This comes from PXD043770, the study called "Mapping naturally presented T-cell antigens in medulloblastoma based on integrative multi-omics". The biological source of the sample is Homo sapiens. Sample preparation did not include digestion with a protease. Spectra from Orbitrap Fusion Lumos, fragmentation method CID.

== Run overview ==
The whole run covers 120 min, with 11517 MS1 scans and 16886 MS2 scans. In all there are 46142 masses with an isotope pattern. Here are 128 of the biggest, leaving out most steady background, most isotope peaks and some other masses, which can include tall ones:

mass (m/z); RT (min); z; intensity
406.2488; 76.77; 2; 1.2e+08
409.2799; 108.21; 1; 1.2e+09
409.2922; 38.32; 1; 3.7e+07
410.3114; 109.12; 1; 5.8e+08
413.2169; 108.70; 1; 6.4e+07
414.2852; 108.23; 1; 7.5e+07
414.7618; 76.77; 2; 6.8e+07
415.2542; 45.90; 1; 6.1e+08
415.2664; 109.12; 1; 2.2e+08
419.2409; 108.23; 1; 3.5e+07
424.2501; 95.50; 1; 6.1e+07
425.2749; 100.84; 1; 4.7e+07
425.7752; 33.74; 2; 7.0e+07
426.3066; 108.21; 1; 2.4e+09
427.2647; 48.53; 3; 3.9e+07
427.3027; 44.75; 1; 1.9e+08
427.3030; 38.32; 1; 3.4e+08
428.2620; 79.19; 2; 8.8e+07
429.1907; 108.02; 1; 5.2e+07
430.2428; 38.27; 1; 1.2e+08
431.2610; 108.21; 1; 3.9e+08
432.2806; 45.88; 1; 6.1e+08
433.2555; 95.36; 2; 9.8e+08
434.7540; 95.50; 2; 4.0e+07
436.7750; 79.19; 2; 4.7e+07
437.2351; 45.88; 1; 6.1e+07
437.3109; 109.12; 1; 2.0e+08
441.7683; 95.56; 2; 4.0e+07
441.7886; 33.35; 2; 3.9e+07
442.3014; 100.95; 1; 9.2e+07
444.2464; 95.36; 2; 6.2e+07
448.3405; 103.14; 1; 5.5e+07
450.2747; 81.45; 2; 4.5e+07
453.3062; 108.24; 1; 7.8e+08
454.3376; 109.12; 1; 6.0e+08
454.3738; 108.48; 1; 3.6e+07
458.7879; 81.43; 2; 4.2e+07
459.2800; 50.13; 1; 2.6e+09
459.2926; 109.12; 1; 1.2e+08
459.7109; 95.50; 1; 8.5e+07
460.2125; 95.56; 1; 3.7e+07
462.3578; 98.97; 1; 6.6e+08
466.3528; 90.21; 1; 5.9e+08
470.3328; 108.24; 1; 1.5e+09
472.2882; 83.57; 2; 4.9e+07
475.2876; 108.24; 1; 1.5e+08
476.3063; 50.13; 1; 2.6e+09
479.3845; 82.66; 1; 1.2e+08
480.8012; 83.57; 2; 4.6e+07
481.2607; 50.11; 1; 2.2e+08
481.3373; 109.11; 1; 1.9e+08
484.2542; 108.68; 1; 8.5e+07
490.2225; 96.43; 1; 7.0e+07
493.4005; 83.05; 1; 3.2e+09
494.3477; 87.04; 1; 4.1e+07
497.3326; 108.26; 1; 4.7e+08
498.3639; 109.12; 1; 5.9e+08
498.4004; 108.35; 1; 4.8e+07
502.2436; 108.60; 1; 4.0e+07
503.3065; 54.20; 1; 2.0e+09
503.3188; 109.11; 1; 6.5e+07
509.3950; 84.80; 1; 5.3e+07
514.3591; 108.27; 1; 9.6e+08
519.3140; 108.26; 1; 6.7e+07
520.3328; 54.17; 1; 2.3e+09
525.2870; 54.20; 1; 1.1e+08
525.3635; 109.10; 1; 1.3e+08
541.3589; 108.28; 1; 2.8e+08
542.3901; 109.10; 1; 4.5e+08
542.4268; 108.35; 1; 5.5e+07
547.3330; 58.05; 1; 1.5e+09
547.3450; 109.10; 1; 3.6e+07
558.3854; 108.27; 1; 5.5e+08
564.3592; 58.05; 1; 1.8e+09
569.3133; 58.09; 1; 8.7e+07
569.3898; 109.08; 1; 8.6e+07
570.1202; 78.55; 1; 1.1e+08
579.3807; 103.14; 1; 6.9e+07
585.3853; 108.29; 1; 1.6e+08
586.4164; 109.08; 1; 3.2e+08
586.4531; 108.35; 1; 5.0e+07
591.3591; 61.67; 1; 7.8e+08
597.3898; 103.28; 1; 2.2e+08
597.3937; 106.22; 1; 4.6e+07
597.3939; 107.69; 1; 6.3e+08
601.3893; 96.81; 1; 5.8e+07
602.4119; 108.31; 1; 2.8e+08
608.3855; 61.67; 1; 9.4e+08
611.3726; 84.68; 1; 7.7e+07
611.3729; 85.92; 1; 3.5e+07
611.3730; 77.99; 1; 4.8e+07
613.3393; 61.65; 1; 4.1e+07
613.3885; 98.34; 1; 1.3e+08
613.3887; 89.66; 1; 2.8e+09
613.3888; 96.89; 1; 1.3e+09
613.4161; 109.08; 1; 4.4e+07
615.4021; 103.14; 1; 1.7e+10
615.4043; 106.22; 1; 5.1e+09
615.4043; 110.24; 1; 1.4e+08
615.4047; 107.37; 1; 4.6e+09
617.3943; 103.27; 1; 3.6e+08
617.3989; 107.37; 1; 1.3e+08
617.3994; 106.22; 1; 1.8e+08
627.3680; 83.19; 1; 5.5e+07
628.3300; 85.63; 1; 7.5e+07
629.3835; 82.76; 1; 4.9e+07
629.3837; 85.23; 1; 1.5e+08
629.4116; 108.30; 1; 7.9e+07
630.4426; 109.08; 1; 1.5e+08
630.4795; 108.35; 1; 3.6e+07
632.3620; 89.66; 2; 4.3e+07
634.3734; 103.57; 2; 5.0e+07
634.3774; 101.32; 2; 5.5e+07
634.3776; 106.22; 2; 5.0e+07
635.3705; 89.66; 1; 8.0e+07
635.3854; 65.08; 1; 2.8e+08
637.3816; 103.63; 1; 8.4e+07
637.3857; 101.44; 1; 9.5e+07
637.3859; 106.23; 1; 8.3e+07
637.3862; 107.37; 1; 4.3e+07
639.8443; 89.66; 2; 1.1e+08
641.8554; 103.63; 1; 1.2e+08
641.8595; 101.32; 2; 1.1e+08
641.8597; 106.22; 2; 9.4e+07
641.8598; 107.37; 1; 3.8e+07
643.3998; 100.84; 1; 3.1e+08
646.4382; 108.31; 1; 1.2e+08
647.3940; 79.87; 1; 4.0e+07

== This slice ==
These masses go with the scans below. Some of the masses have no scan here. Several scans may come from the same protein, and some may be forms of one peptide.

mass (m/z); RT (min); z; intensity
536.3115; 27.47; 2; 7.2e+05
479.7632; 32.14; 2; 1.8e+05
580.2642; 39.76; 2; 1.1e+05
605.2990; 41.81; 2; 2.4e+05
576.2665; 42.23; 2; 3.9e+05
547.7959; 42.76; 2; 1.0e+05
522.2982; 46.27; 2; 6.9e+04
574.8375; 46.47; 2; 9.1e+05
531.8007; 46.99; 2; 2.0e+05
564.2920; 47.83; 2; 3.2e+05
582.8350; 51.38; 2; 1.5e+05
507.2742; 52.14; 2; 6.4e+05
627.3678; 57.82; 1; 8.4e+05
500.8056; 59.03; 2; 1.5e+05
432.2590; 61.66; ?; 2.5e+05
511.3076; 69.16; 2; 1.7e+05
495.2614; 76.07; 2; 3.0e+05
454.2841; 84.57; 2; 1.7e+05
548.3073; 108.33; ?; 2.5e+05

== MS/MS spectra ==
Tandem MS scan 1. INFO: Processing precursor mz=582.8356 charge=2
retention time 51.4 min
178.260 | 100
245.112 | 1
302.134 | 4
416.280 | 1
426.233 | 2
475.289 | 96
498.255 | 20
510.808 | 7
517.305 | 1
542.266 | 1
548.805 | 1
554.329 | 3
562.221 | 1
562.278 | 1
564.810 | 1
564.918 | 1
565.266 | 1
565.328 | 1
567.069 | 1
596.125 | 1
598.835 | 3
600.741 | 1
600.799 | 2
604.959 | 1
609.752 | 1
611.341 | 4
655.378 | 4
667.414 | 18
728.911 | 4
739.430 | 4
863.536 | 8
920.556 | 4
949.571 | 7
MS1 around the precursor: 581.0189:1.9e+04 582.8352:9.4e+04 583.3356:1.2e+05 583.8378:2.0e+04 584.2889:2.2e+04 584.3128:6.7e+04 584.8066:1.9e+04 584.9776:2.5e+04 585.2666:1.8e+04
Candidate: SGAPIKIPVGPE
Posterior probability: 0.99
Ions assigned:
245.112: y2+ +PE
302.134: y3+ +G
498.255: y5+ +PV
611.341: y6+ +I
739.430: y7+ +K
949.571: y9+ +PI
475.289: y9++
510.808: y10++ +A
426.233: b5+
554.329: b6+ +K
667.414: b7+ +I
863.536: b9+ +PV
920.556: b10+ +G

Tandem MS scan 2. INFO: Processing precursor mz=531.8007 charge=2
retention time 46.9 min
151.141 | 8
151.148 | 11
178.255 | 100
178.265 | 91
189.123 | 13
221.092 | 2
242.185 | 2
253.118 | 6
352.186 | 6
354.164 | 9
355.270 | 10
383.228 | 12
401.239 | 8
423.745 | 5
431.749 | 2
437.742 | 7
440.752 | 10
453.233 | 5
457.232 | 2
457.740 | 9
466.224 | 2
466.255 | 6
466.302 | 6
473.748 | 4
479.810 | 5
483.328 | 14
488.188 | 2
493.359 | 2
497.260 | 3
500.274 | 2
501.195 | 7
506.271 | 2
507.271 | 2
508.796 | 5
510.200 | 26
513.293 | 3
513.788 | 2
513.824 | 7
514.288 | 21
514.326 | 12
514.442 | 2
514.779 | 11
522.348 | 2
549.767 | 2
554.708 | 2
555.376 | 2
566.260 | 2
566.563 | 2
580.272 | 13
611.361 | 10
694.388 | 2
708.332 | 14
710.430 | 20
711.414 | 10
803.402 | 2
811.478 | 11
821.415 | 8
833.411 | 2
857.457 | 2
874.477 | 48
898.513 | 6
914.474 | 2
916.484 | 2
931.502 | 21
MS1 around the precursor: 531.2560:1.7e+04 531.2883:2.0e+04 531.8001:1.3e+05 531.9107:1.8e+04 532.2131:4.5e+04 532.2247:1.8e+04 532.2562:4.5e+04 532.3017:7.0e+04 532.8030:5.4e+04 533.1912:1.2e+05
Candidate: KLLQNNYGL
Posterior probability: 0.99
Ions assigned:
189.123: y2+ +GL
352.186: y3+ +Y
580.272: y5+ +NN
708.332: y6+ +Q
821.415: y7+ +L
242.185: b2+ +KL
355.270: b3+ +L
483.328: b4+ +Q
711.414: b6+ +NN
874.477: b7+ +Y
437.742: b7++
931.502: b8+ +G
466.255: b8++
466.302: b4-NH3+
694.388: b6-NH3+
857.457: b7-NH3+
914.474: b8-NH3+
457.740: b8-NH3++
Probably mixed in: RIQNVVTSF/2 at m/z 532.30, with y2+ 253.118, y3+ 354.164, y4+ 453.233, b5+ 611.361, b6+ 710.430, b7+ 811.478, b8+ 898.513

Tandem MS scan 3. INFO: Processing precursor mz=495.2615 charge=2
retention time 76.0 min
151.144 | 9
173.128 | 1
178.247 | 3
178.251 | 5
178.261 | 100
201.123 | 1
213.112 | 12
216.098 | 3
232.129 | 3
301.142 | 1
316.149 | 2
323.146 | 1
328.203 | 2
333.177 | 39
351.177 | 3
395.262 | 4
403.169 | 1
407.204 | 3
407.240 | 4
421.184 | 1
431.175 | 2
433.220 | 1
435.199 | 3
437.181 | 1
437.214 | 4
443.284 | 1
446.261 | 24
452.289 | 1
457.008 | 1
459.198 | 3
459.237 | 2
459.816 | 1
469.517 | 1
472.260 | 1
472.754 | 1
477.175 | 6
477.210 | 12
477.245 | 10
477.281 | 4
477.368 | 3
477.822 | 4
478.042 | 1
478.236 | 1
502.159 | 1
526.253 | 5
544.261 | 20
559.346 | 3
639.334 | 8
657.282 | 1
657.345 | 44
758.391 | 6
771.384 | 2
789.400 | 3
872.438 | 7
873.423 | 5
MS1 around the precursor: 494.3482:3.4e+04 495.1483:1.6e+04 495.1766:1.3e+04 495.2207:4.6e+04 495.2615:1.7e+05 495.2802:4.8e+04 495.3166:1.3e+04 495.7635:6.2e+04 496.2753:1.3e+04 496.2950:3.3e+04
Candidate: SLDDLLTNV
Posterior probability: 0.99
Ions assigned:
232.129: y2+ +NV
333.177: y3+ +T
446.261: y4+ +L
559.346: y5+ +L
789.400: y7+ +DD
201.123: b2+ +SL
316.149: b3+ +D
431.175: b4+ +D
544.261: b5+ +L
657.345: b6+ +L
758.391: b7+ +T
872.438: b8+ +N
771.384: y7-H2O+
526.253: b5-H2O+
639.334: b6-H2O+
173.128: a2+
216.098: internal-TN

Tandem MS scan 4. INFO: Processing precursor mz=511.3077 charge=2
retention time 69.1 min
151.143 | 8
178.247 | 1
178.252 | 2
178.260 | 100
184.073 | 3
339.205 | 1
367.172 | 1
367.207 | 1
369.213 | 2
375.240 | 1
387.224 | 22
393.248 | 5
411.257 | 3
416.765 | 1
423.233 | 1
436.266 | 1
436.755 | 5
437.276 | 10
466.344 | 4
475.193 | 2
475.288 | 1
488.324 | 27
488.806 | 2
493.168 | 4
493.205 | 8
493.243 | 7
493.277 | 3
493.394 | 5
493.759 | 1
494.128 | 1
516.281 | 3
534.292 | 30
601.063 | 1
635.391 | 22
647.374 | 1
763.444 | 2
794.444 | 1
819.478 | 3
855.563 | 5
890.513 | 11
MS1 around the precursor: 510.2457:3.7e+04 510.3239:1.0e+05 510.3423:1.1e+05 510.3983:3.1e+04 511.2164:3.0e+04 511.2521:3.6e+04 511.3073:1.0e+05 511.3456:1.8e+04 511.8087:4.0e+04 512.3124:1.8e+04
Candidate: KVFIFPSAL
Posterior probability: 0.99
Ions assigned:
387.224: y4+
534.292: y5+ +F
647.374: y6+ +I
794.444: y7+ +F
375.240: b3+ +KVF
488.324: b4+ +I
635.391: b5+ +F
819.478: b7+ +PS
890.513: b8+ +A
369.213: y4-H2O+
516.281: y5-H2O+
436.755: b8-H2O++

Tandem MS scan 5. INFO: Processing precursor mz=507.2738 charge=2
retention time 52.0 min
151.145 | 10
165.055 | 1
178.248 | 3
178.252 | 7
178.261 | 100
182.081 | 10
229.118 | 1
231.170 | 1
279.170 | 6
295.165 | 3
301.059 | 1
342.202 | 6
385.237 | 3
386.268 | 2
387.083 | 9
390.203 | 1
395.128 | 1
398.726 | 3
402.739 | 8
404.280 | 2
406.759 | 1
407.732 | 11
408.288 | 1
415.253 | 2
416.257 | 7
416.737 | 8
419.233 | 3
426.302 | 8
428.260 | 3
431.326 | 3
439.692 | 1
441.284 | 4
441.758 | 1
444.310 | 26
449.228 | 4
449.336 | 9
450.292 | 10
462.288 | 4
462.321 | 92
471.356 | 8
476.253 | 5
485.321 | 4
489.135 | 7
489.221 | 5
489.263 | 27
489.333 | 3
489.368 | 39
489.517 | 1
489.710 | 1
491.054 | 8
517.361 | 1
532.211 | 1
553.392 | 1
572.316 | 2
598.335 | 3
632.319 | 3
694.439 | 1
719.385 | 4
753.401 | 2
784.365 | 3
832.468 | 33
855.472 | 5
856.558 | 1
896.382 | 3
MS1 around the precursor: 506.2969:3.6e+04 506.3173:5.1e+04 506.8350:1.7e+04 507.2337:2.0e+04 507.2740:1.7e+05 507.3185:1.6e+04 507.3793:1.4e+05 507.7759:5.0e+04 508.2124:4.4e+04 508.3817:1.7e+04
Candidate: GTSGIRFIY
Posterior probability: 0.90
Ions assigned:
182.081: y1+ +Y
295.165: y2+ +I
598.335: y4+ +RF
855.472: y7+ +SGI
572.316: b6+
719.385: b7+ +F
832.468: b8+ +I
416.737: b8++
419.233: y7-H2O++
407.732: b8-H2O++

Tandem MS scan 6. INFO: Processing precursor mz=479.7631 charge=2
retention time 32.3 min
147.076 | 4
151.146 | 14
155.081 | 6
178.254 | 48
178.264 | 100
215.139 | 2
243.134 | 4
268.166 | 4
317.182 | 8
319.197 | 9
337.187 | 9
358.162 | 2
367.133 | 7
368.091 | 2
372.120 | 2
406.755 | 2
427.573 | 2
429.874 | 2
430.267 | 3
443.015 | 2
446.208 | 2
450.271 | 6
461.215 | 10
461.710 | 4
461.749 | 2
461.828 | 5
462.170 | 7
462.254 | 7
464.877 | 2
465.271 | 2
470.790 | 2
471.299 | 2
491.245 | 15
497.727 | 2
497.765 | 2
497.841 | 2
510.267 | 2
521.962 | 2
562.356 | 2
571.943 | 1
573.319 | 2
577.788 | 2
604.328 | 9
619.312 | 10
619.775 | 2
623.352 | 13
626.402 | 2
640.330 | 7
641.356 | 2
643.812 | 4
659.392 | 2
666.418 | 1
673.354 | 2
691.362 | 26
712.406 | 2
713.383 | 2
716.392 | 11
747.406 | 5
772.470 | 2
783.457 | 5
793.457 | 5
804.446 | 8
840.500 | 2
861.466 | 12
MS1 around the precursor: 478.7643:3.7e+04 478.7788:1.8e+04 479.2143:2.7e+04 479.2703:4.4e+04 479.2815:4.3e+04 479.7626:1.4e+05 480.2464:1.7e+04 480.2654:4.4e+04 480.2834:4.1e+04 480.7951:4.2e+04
Candidate: PGLSIGDTAK
Posterior probability: 0.99
Ions assigned:
319.197: y3+ +TAK
491.245: y5+ +GD
604.328: y6+ +I
691.362: y7+ +S
804.446: y8+ +L
861.466: y9+ +G
155.081: b2+ +PG
268.166: b3+ +L
640.330: b7+
673.354: y7-H2O+
337.187: b4-H2O+
450.271: b5-H2O+

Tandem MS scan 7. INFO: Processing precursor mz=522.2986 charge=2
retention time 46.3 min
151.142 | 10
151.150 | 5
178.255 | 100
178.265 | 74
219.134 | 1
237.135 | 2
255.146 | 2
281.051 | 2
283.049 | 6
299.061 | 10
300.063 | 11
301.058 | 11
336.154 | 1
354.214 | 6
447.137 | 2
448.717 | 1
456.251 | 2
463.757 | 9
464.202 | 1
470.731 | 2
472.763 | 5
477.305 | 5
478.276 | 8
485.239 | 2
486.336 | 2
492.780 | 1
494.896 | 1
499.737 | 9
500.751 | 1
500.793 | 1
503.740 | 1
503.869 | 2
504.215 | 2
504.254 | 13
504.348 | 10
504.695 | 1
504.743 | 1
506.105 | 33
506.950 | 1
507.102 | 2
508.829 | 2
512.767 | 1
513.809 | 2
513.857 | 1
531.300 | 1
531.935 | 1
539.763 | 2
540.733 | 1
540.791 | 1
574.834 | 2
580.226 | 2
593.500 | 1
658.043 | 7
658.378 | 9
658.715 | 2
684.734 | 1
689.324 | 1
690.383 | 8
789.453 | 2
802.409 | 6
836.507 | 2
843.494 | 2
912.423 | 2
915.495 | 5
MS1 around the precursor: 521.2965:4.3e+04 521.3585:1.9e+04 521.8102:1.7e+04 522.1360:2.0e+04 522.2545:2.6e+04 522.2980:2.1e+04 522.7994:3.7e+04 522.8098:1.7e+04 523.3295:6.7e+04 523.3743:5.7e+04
Candidate: KLLGYDVHV
Posterior probability: 0.90
Ions assigned:
255.146: y2+ +HV
354.214: y3+ +V
689.324: y6+ +GYD
802.409: y7+ +L
915.495: y8+ +L
690.383: b6+
789.453: b7+ +V
463.757: b8++ +H
237.135: y2-H2O+

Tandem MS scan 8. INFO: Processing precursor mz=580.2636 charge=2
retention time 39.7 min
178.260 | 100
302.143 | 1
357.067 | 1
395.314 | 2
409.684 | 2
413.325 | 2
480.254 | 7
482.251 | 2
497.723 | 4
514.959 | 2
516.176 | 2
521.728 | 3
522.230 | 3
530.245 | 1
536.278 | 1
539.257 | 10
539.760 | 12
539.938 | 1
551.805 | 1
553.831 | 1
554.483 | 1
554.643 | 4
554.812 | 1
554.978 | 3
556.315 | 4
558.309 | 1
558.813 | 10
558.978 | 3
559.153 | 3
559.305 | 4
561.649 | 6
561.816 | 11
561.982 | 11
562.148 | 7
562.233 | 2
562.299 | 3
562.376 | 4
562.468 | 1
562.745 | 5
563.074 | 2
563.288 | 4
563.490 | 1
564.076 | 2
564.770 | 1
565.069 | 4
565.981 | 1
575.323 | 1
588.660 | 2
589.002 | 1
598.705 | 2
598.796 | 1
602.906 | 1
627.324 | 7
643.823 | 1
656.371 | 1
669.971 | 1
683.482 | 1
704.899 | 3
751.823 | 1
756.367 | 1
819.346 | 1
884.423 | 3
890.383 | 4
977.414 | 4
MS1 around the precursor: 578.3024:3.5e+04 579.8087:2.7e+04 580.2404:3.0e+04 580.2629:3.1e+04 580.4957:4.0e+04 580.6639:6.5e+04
Candidate: QM(+15.99)QEFRASF
Posterior probability: 0.90
Ions assigned:
480.254: y4+
627.324: y5+ +F
756.367: y6+ +E
884.423: y7+ +Q
497.723: b8++
516.176: b4-NH3+
819.346: b6-NH3+
409.684: b6-H2O++
890.383: b7-NH3+
977.414: b8-NH3+

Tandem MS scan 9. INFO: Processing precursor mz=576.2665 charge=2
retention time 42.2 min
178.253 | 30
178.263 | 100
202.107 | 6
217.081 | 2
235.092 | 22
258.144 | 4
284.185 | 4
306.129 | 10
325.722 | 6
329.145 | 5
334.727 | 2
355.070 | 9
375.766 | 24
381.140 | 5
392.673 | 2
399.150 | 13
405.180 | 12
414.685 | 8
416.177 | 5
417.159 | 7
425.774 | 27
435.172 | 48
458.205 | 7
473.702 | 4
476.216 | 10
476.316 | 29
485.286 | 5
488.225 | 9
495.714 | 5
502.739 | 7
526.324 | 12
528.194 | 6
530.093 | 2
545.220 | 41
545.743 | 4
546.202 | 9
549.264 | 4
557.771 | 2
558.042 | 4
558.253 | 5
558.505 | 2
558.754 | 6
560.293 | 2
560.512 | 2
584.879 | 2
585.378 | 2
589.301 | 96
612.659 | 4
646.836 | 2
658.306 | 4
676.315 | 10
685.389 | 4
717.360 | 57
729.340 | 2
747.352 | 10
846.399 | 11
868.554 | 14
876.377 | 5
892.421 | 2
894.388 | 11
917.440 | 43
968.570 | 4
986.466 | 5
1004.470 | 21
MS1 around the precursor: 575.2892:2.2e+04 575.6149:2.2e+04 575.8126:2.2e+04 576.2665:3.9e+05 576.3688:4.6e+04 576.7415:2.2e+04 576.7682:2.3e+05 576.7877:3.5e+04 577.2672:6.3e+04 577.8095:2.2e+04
Candidate: SAVM(+15.99)ALQEASE
Posterior probability: 0.99
Ions assigned:
235.092: y2+ +SE
306.129: y3+ +A
435.172: y4+ +E
676.315: y6+ +LQ
747.352: y7+ +A
894.388: y8+ +M(+15.99)
258.144: b3+ +SAV
405.180: b4+ +M(+15.99)
476.216: b5+ +A
589.301: b6+ +L
717.360: b7+ +Q
846.399: b8+ +E
917.440: b9+ +A
1004.470: b10+ +S
217.081: y2-H2O+
417.159: y4-H2O+
545.220: y5-H2O+
546.202: y5-NH3+
658.306: y6-H2O+
729.340: y7-H2O+
876.377: y8-H2O+
458.205: b5-H2O+
986.466: b10-H2O+
329.145: internal-QEA
416.177: internal-QEAS

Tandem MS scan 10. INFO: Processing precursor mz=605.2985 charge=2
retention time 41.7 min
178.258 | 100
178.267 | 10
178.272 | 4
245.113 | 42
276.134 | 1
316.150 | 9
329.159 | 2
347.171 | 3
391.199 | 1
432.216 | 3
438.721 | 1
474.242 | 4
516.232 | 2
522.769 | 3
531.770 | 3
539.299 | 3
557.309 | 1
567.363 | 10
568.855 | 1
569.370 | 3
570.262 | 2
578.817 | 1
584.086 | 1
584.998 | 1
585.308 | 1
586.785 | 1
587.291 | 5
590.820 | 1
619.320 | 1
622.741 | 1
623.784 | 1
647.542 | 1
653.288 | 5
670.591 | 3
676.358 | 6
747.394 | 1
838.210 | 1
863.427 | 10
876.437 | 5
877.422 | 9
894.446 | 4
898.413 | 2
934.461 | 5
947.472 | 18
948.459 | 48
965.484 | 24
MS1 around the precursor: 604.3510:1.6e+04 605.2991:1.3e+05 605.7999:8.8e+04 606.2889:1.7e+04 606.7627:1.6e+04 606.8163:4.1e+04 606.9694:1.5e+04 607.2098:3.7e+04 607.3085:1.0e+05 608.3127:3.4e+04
Candidate: QFAPIHAEAPE
Posterior probability: 0.99
Ions assigned:
245.113: y2+ +PE
316.150: y3+ +A
516.232: y5+ +AE
653.288: y6+ +H
863.427: y8+ +PI
432.216: y8++
934.461: y9+ +A
276.134: b2+ +QF
347.171: b3+ +A
557.309: b5+ +PI
894.446: b8+ +HAE
965.484: b9+ +A
531.770: b10++ +P
329.159: b3-H2O+
539.299: b5-H2O+
676.358: b6-H2O+
747.394: b7-H2O+
876.437: b8-H2O+
877.422: b8-NH3+
438.721: b8-H2O++
947.472: b9-H2O+
948.459: b9-NH3+
474.242: b9-H2O++
522.769: b10-H2O++
619.320: internal-PIHAEA

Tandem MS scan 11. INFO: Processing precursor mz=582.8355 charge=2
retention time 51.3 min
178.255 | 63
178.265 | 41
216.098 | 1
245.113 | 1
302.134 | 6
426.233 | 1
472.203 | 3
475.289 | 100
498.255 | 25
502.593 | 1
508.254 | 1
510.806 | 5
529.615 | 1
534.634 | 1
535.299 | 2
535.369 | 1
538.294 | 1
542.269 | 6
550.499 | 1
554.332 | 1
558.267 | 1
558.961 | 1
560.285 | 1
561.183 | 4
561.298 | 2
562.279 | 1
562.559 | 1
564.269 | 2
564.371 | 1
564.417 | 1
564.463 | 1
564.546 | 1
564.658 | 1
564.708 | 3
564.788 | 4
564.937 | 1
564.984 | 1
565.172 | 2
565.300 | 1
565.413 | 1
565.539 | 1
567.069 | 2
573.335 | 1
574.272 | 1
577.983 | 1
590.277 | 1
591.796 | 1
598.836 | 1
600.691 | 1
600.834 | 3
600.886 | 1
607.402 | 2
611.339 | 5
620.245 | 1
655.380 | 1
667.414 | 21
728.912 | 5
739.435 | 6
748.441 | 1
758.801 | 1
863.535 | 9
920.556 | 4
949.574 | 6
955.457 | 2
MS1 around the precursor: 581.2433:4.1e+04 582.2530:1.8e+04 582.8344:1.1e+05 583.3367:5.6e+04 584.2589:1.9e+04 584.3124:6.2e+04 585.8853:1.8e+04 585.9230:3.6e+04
The same precursor as scan 1 and at about the same time. Shared peaks include scan 1's y2+, y3+, y5+, y6+, y7+, y9+, y9++ and y10++.
Candidate: SGAPIKIPVGPE
Posterior probability: 0.99
Ions assigned:
245.113: y2+ +PE
302.134: y3+ +G
498.255: y5+ +PV
611.339: y6+ +I
739.435: y7+ +K
949.574: y9+ +PI
475.289: y9++
510.806: y10++ +A
216.098: b3+ +SGA
426.233: b5+ +PI
554.332: b6+ +K
667.414: b7+ +I
863.535: b9+ +PV
920.556: b10+ +G

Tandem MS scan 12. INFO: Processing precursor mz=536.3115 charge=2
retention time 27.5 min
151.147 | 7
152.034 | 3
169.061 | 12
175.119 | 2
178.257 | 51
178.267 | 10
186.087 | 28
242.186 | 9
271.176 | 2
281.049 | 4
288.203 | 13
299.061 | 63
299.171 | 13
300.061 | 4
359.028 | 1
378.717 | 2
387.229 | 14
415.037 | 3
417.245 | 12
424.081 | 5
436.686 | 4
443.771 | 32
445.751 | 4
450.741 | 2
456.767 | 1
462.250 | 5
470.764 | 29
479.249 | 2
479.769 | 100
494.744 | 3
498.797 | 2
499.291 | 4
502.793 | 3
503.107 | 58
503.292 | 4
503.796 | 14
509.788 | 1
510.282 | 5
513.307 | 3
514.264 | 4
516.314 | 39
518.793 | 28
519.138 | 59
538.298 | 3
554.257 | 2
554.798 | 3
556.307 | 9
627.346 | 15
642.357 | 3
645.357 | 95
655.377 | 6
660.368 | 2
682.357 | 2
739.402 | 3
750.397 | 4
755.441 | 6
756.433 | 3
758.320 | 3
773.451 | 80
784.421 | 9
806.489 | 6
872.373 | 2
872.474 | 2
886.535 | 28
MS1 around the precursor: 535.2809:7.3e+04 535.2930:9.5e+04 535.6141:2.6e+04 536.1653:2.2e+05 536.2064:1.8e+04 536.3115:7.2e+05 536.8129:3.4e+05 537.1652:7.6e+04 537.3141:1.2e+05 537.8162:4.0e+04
Candidate: GQIKEVERI
Posterior probability: 0.99
Ions assigned:
288.203: y2+ +RI
417.245: y3+ +E
516.314: y4+ +V
645.357: y5+ +E
773.451: y6+ +K
387.229: y6++
886.535: y7+ +I
443.771: y7++
186.087: b2+ +GQ
299.171: b3+ +I
556.307: b5+ +KE
655.377: b6+ +V
784.421: b7+ +E
470.764: b8++ +R
499.291: y4-NH3+
627.346: y5-H2O+
755.441: y6-H2O+
378.717: y6-NH3++
498.797: y8-H2O++
169.061: b2-NH3+
538.298: b5-H2O+
462.250: b8-NH3++
271.176: a3+
242.186: internal-IK
514.264: internal-EVER

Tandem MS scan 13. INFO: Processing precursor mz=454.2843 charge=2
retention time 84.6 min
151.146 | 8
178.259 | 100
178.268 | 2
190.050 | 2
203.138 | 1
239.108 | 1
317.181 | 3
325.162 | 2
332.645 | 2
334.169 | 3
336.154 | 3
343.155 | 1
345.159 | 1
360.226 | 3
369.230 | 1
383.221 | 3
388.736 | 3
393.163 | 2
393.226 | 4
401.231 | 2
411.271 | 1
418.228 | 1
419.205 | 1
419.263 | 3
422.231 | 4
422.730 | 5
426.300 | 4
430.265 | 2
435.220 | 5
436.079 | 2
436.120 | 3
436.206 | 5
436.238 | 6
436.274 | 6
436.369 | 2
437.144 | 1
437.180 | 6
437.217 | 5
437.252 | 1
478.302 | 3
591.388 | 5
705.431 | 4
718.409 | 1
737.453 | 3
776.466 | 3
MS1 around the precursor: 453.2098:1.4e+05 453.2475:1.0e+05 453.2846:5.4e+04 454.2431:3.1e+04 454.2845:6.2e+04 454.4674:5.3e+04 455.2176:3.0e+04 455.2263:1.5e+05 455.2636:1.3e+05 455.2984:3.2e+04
Candidate: GLPPILNAL
Posterior probability: 0.90
Ions assigned:
203.138: y2+ +AL
317.181: y3+ +N
430.265: y4+ +L
737.453: y7+ +PPI
478.302: b5+
591.388: b6+ +L
705.431: b7+ +N
776.466: b8+ +A

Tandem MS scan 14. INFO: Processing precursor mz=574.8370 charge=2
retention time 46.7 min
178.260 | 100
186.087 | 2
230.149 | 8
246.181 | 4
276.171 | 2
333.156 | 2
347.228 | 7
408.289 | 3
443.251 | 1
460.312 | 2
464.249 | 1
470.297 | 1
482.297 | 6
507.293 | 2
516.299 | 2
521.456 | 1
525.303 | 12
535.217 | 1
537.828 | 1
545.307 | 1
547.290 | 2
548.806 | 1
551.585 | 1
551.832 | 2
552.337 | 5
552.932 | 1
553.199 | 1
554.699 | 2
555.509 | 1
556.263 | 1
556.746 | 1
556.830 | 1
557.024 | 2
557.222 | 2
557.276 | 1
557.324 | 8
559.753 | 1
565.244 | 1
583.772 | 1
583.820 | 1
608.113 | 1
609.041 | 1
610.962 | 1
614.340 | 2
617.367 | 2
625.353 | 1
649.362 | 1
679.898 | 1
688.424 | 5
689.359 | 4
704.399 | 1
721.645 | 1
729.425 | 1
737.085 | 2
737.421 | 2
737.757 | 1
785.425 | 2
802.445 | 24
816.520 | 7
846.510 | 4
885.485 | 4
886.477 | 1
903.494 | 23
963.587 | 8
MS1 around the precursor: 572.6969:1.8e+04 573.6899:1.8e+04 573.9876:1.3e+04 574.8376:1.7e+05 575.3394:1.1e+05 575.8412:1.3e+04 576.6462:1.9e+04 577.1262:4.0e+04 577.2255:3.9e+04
Candidate: GQFKDIITKV
Posterior probability: 0.99
Ions assigned:
246.181: y2+ +KV
347.228: y3+ +T
460.312: y4+ +I
688.424: y6+ +DI
816.520: y7+ +K
963.587: y8+ +F
482.297: y8++
186.087: b2+ +GQ
333.156: b3+ +F
689.359: b6+ +KDI
802.445: b7+ +I
903.494: b8+ +T
516.299: b9++ +K
785.425: b7-NH3+
885.485: b8-H2O+
507.293: b9-H2O++
443.251: internal-DIIT
470.297: internal-KDII

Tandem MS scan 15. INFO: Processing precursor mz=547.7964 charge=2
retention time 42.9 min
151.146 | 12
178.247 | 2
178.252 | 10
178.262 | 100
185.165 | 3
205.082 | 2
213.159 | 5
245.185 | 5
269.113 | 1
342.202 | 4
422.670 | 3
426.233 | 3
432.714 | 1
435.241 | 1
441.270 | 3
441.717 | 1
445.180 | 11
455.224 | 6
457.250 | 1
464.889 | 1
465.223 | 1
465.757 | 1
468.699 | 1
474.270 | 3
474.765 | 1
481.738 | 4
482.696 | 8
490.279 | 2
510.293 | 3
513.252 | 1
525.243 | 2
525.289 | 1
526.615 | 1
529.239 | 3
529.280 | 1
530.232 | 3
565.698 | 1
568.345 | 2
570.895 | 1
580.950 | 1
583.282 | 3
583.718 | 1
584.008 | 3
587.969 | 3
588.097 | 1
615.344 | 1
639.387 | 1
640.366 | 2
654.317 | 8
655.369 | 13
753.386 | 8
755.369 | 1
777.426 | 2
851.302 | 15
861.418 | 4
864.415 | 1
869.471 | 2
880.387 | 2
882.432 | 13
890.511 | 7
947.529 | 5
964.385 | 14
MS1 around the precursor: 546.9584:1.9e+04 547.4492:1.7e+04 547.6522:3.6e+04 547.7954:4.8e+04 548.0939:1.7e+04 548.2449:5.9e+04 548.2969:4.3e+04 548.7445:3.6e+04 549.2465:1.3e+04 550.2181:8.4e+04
Candidate: VLEVAQHLGE
Posterior probability: 0.99
Ions assigned:
205.082: y2+ +GE
455.224: y4+ +HL
583.282: y5+ +Q
654.317: y6+ +A
753.386: y7+ +V
882.432: y8+ +E
441.717: y8++
213.159: b2+ +VL
342.202: b3+ +E
441.270: b4+ +V
640.366: b6+ +AQ
777.426: b7+ +H
890.511: b8+ +L
947.529: b9+ +G
474.270: b9++
864.415: y8-H2O+
432.714: y8-H2O++
465.757: b9-NH3++
185.165: a2+

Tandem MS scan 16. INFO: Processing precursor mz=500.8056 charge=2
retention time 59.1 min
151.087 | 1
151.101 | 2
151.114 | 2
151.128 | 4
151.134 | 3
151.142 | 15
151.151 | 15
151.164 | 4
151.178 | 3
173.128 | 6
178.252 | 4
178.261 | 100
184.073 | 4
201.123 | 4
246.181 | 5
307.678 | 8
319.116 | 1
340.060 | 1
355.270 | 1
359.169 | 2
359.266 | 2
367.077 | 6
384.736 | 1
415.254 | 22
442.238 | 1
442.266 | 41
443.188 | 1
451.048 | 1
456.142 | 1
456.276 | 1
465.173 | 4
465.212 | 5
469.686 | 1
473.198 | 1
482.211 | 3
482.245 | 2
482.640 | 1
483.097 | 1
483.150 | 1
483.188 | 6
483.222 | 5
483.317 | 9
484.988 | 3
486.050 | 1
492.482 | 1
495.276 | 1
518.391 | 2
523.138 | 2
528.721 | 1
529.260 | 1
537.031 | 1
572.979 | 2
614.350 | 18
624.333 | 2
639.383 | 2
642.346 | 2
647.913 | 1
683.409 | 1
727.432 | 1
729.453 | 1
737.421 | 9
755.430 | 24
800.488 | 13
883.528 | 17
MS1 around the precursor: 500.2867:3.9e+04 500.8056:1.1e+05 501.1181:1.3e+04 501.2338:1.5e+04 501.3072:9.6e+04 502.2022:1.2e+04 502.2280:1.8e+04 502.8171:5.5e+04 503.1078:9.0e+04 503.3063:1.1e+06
Candidate: SIAQEILKV
Posterior probability: 0.99
Ions assigned:
246.181: y2+ +KV
359.266: y3+ +L
729.453: y6+ +QEI
800.488: y7+ +A
201.123: b2+ +SI
529.260: b5+ +AQE
642.346: b6+ +I
755.430: b7+ +L
883.528: b8+ +K
442.266: b8++
624.333: b6-H2O+
737.421: b7-H2O+
173.128: a2+
614.350: a6+
727.432: a7+
355.270: internal-ILK

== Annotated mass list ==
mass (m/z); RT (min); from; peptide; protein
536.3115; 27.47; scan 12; GQIKEVERI; CLTC (or a close relative)
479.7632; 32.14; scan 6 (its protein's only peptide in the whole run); PGLSIGDTAK; HMGB2 (rests on one peptide)
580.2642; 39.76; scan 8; QM(+15.99)QEFRASF; ACTN4
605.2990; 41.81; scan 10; QFAPIHAEAPE; ATP5F1B
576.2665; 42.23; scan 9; SAVM(+15.99)ALQEASE; H3C15
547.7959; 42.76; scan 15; VLEVAQHLGE; ATP5F1B
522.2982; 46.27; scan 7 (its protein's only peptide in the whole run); KLLGYDVHV; CASP2 (rests on one peptide)
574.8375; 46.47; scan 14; GQFKDIITKV; CLTC (or a close relative)
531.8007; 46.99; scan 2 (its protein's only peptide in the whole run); KLLQNNYGL; RGS5 (rests on one peptide)
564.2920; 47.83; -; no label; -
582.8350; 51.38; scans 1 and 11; SGAPIKIPVGPE; ATP5F1B
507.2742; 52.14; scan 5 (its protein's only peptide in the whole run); GTSGIRFIY; HNRNPH2 (rests on one peptide)
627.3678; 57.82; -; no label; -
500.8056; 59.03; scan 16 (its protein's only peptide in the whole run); SIAQEILKV; RAPGEF5 (rests on one peptide)
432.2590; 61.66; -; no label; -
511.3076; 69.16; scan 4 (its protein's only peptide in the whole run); KVFIFPSAL; ZNF791 (rests on one peptide)
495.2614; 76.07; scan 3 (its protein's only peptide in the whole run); SLDDLLTNV; EPHX1 (rests on one peptide)
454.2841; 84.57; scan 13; GLPPILNAL; ATP5F1B
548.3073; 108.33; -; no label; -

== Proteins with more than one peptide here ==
- Scans 1, 10, 11, 13 and 15: 4 peptides of ATP synthase F(1) complex subunit beta, mitochondrial (ATP5F1B, P06576). These scans cover residues 78-86, 96-105, 128-139 and 162-172 of its 529 residues.
- Scans 12 and 14: 2 peptides of Clathrin heavy chain 1 (CLTC, Q00610). These scans cover residues 739-747 and 1389-1398 of its 1675 residues. Each could also come from a close relative.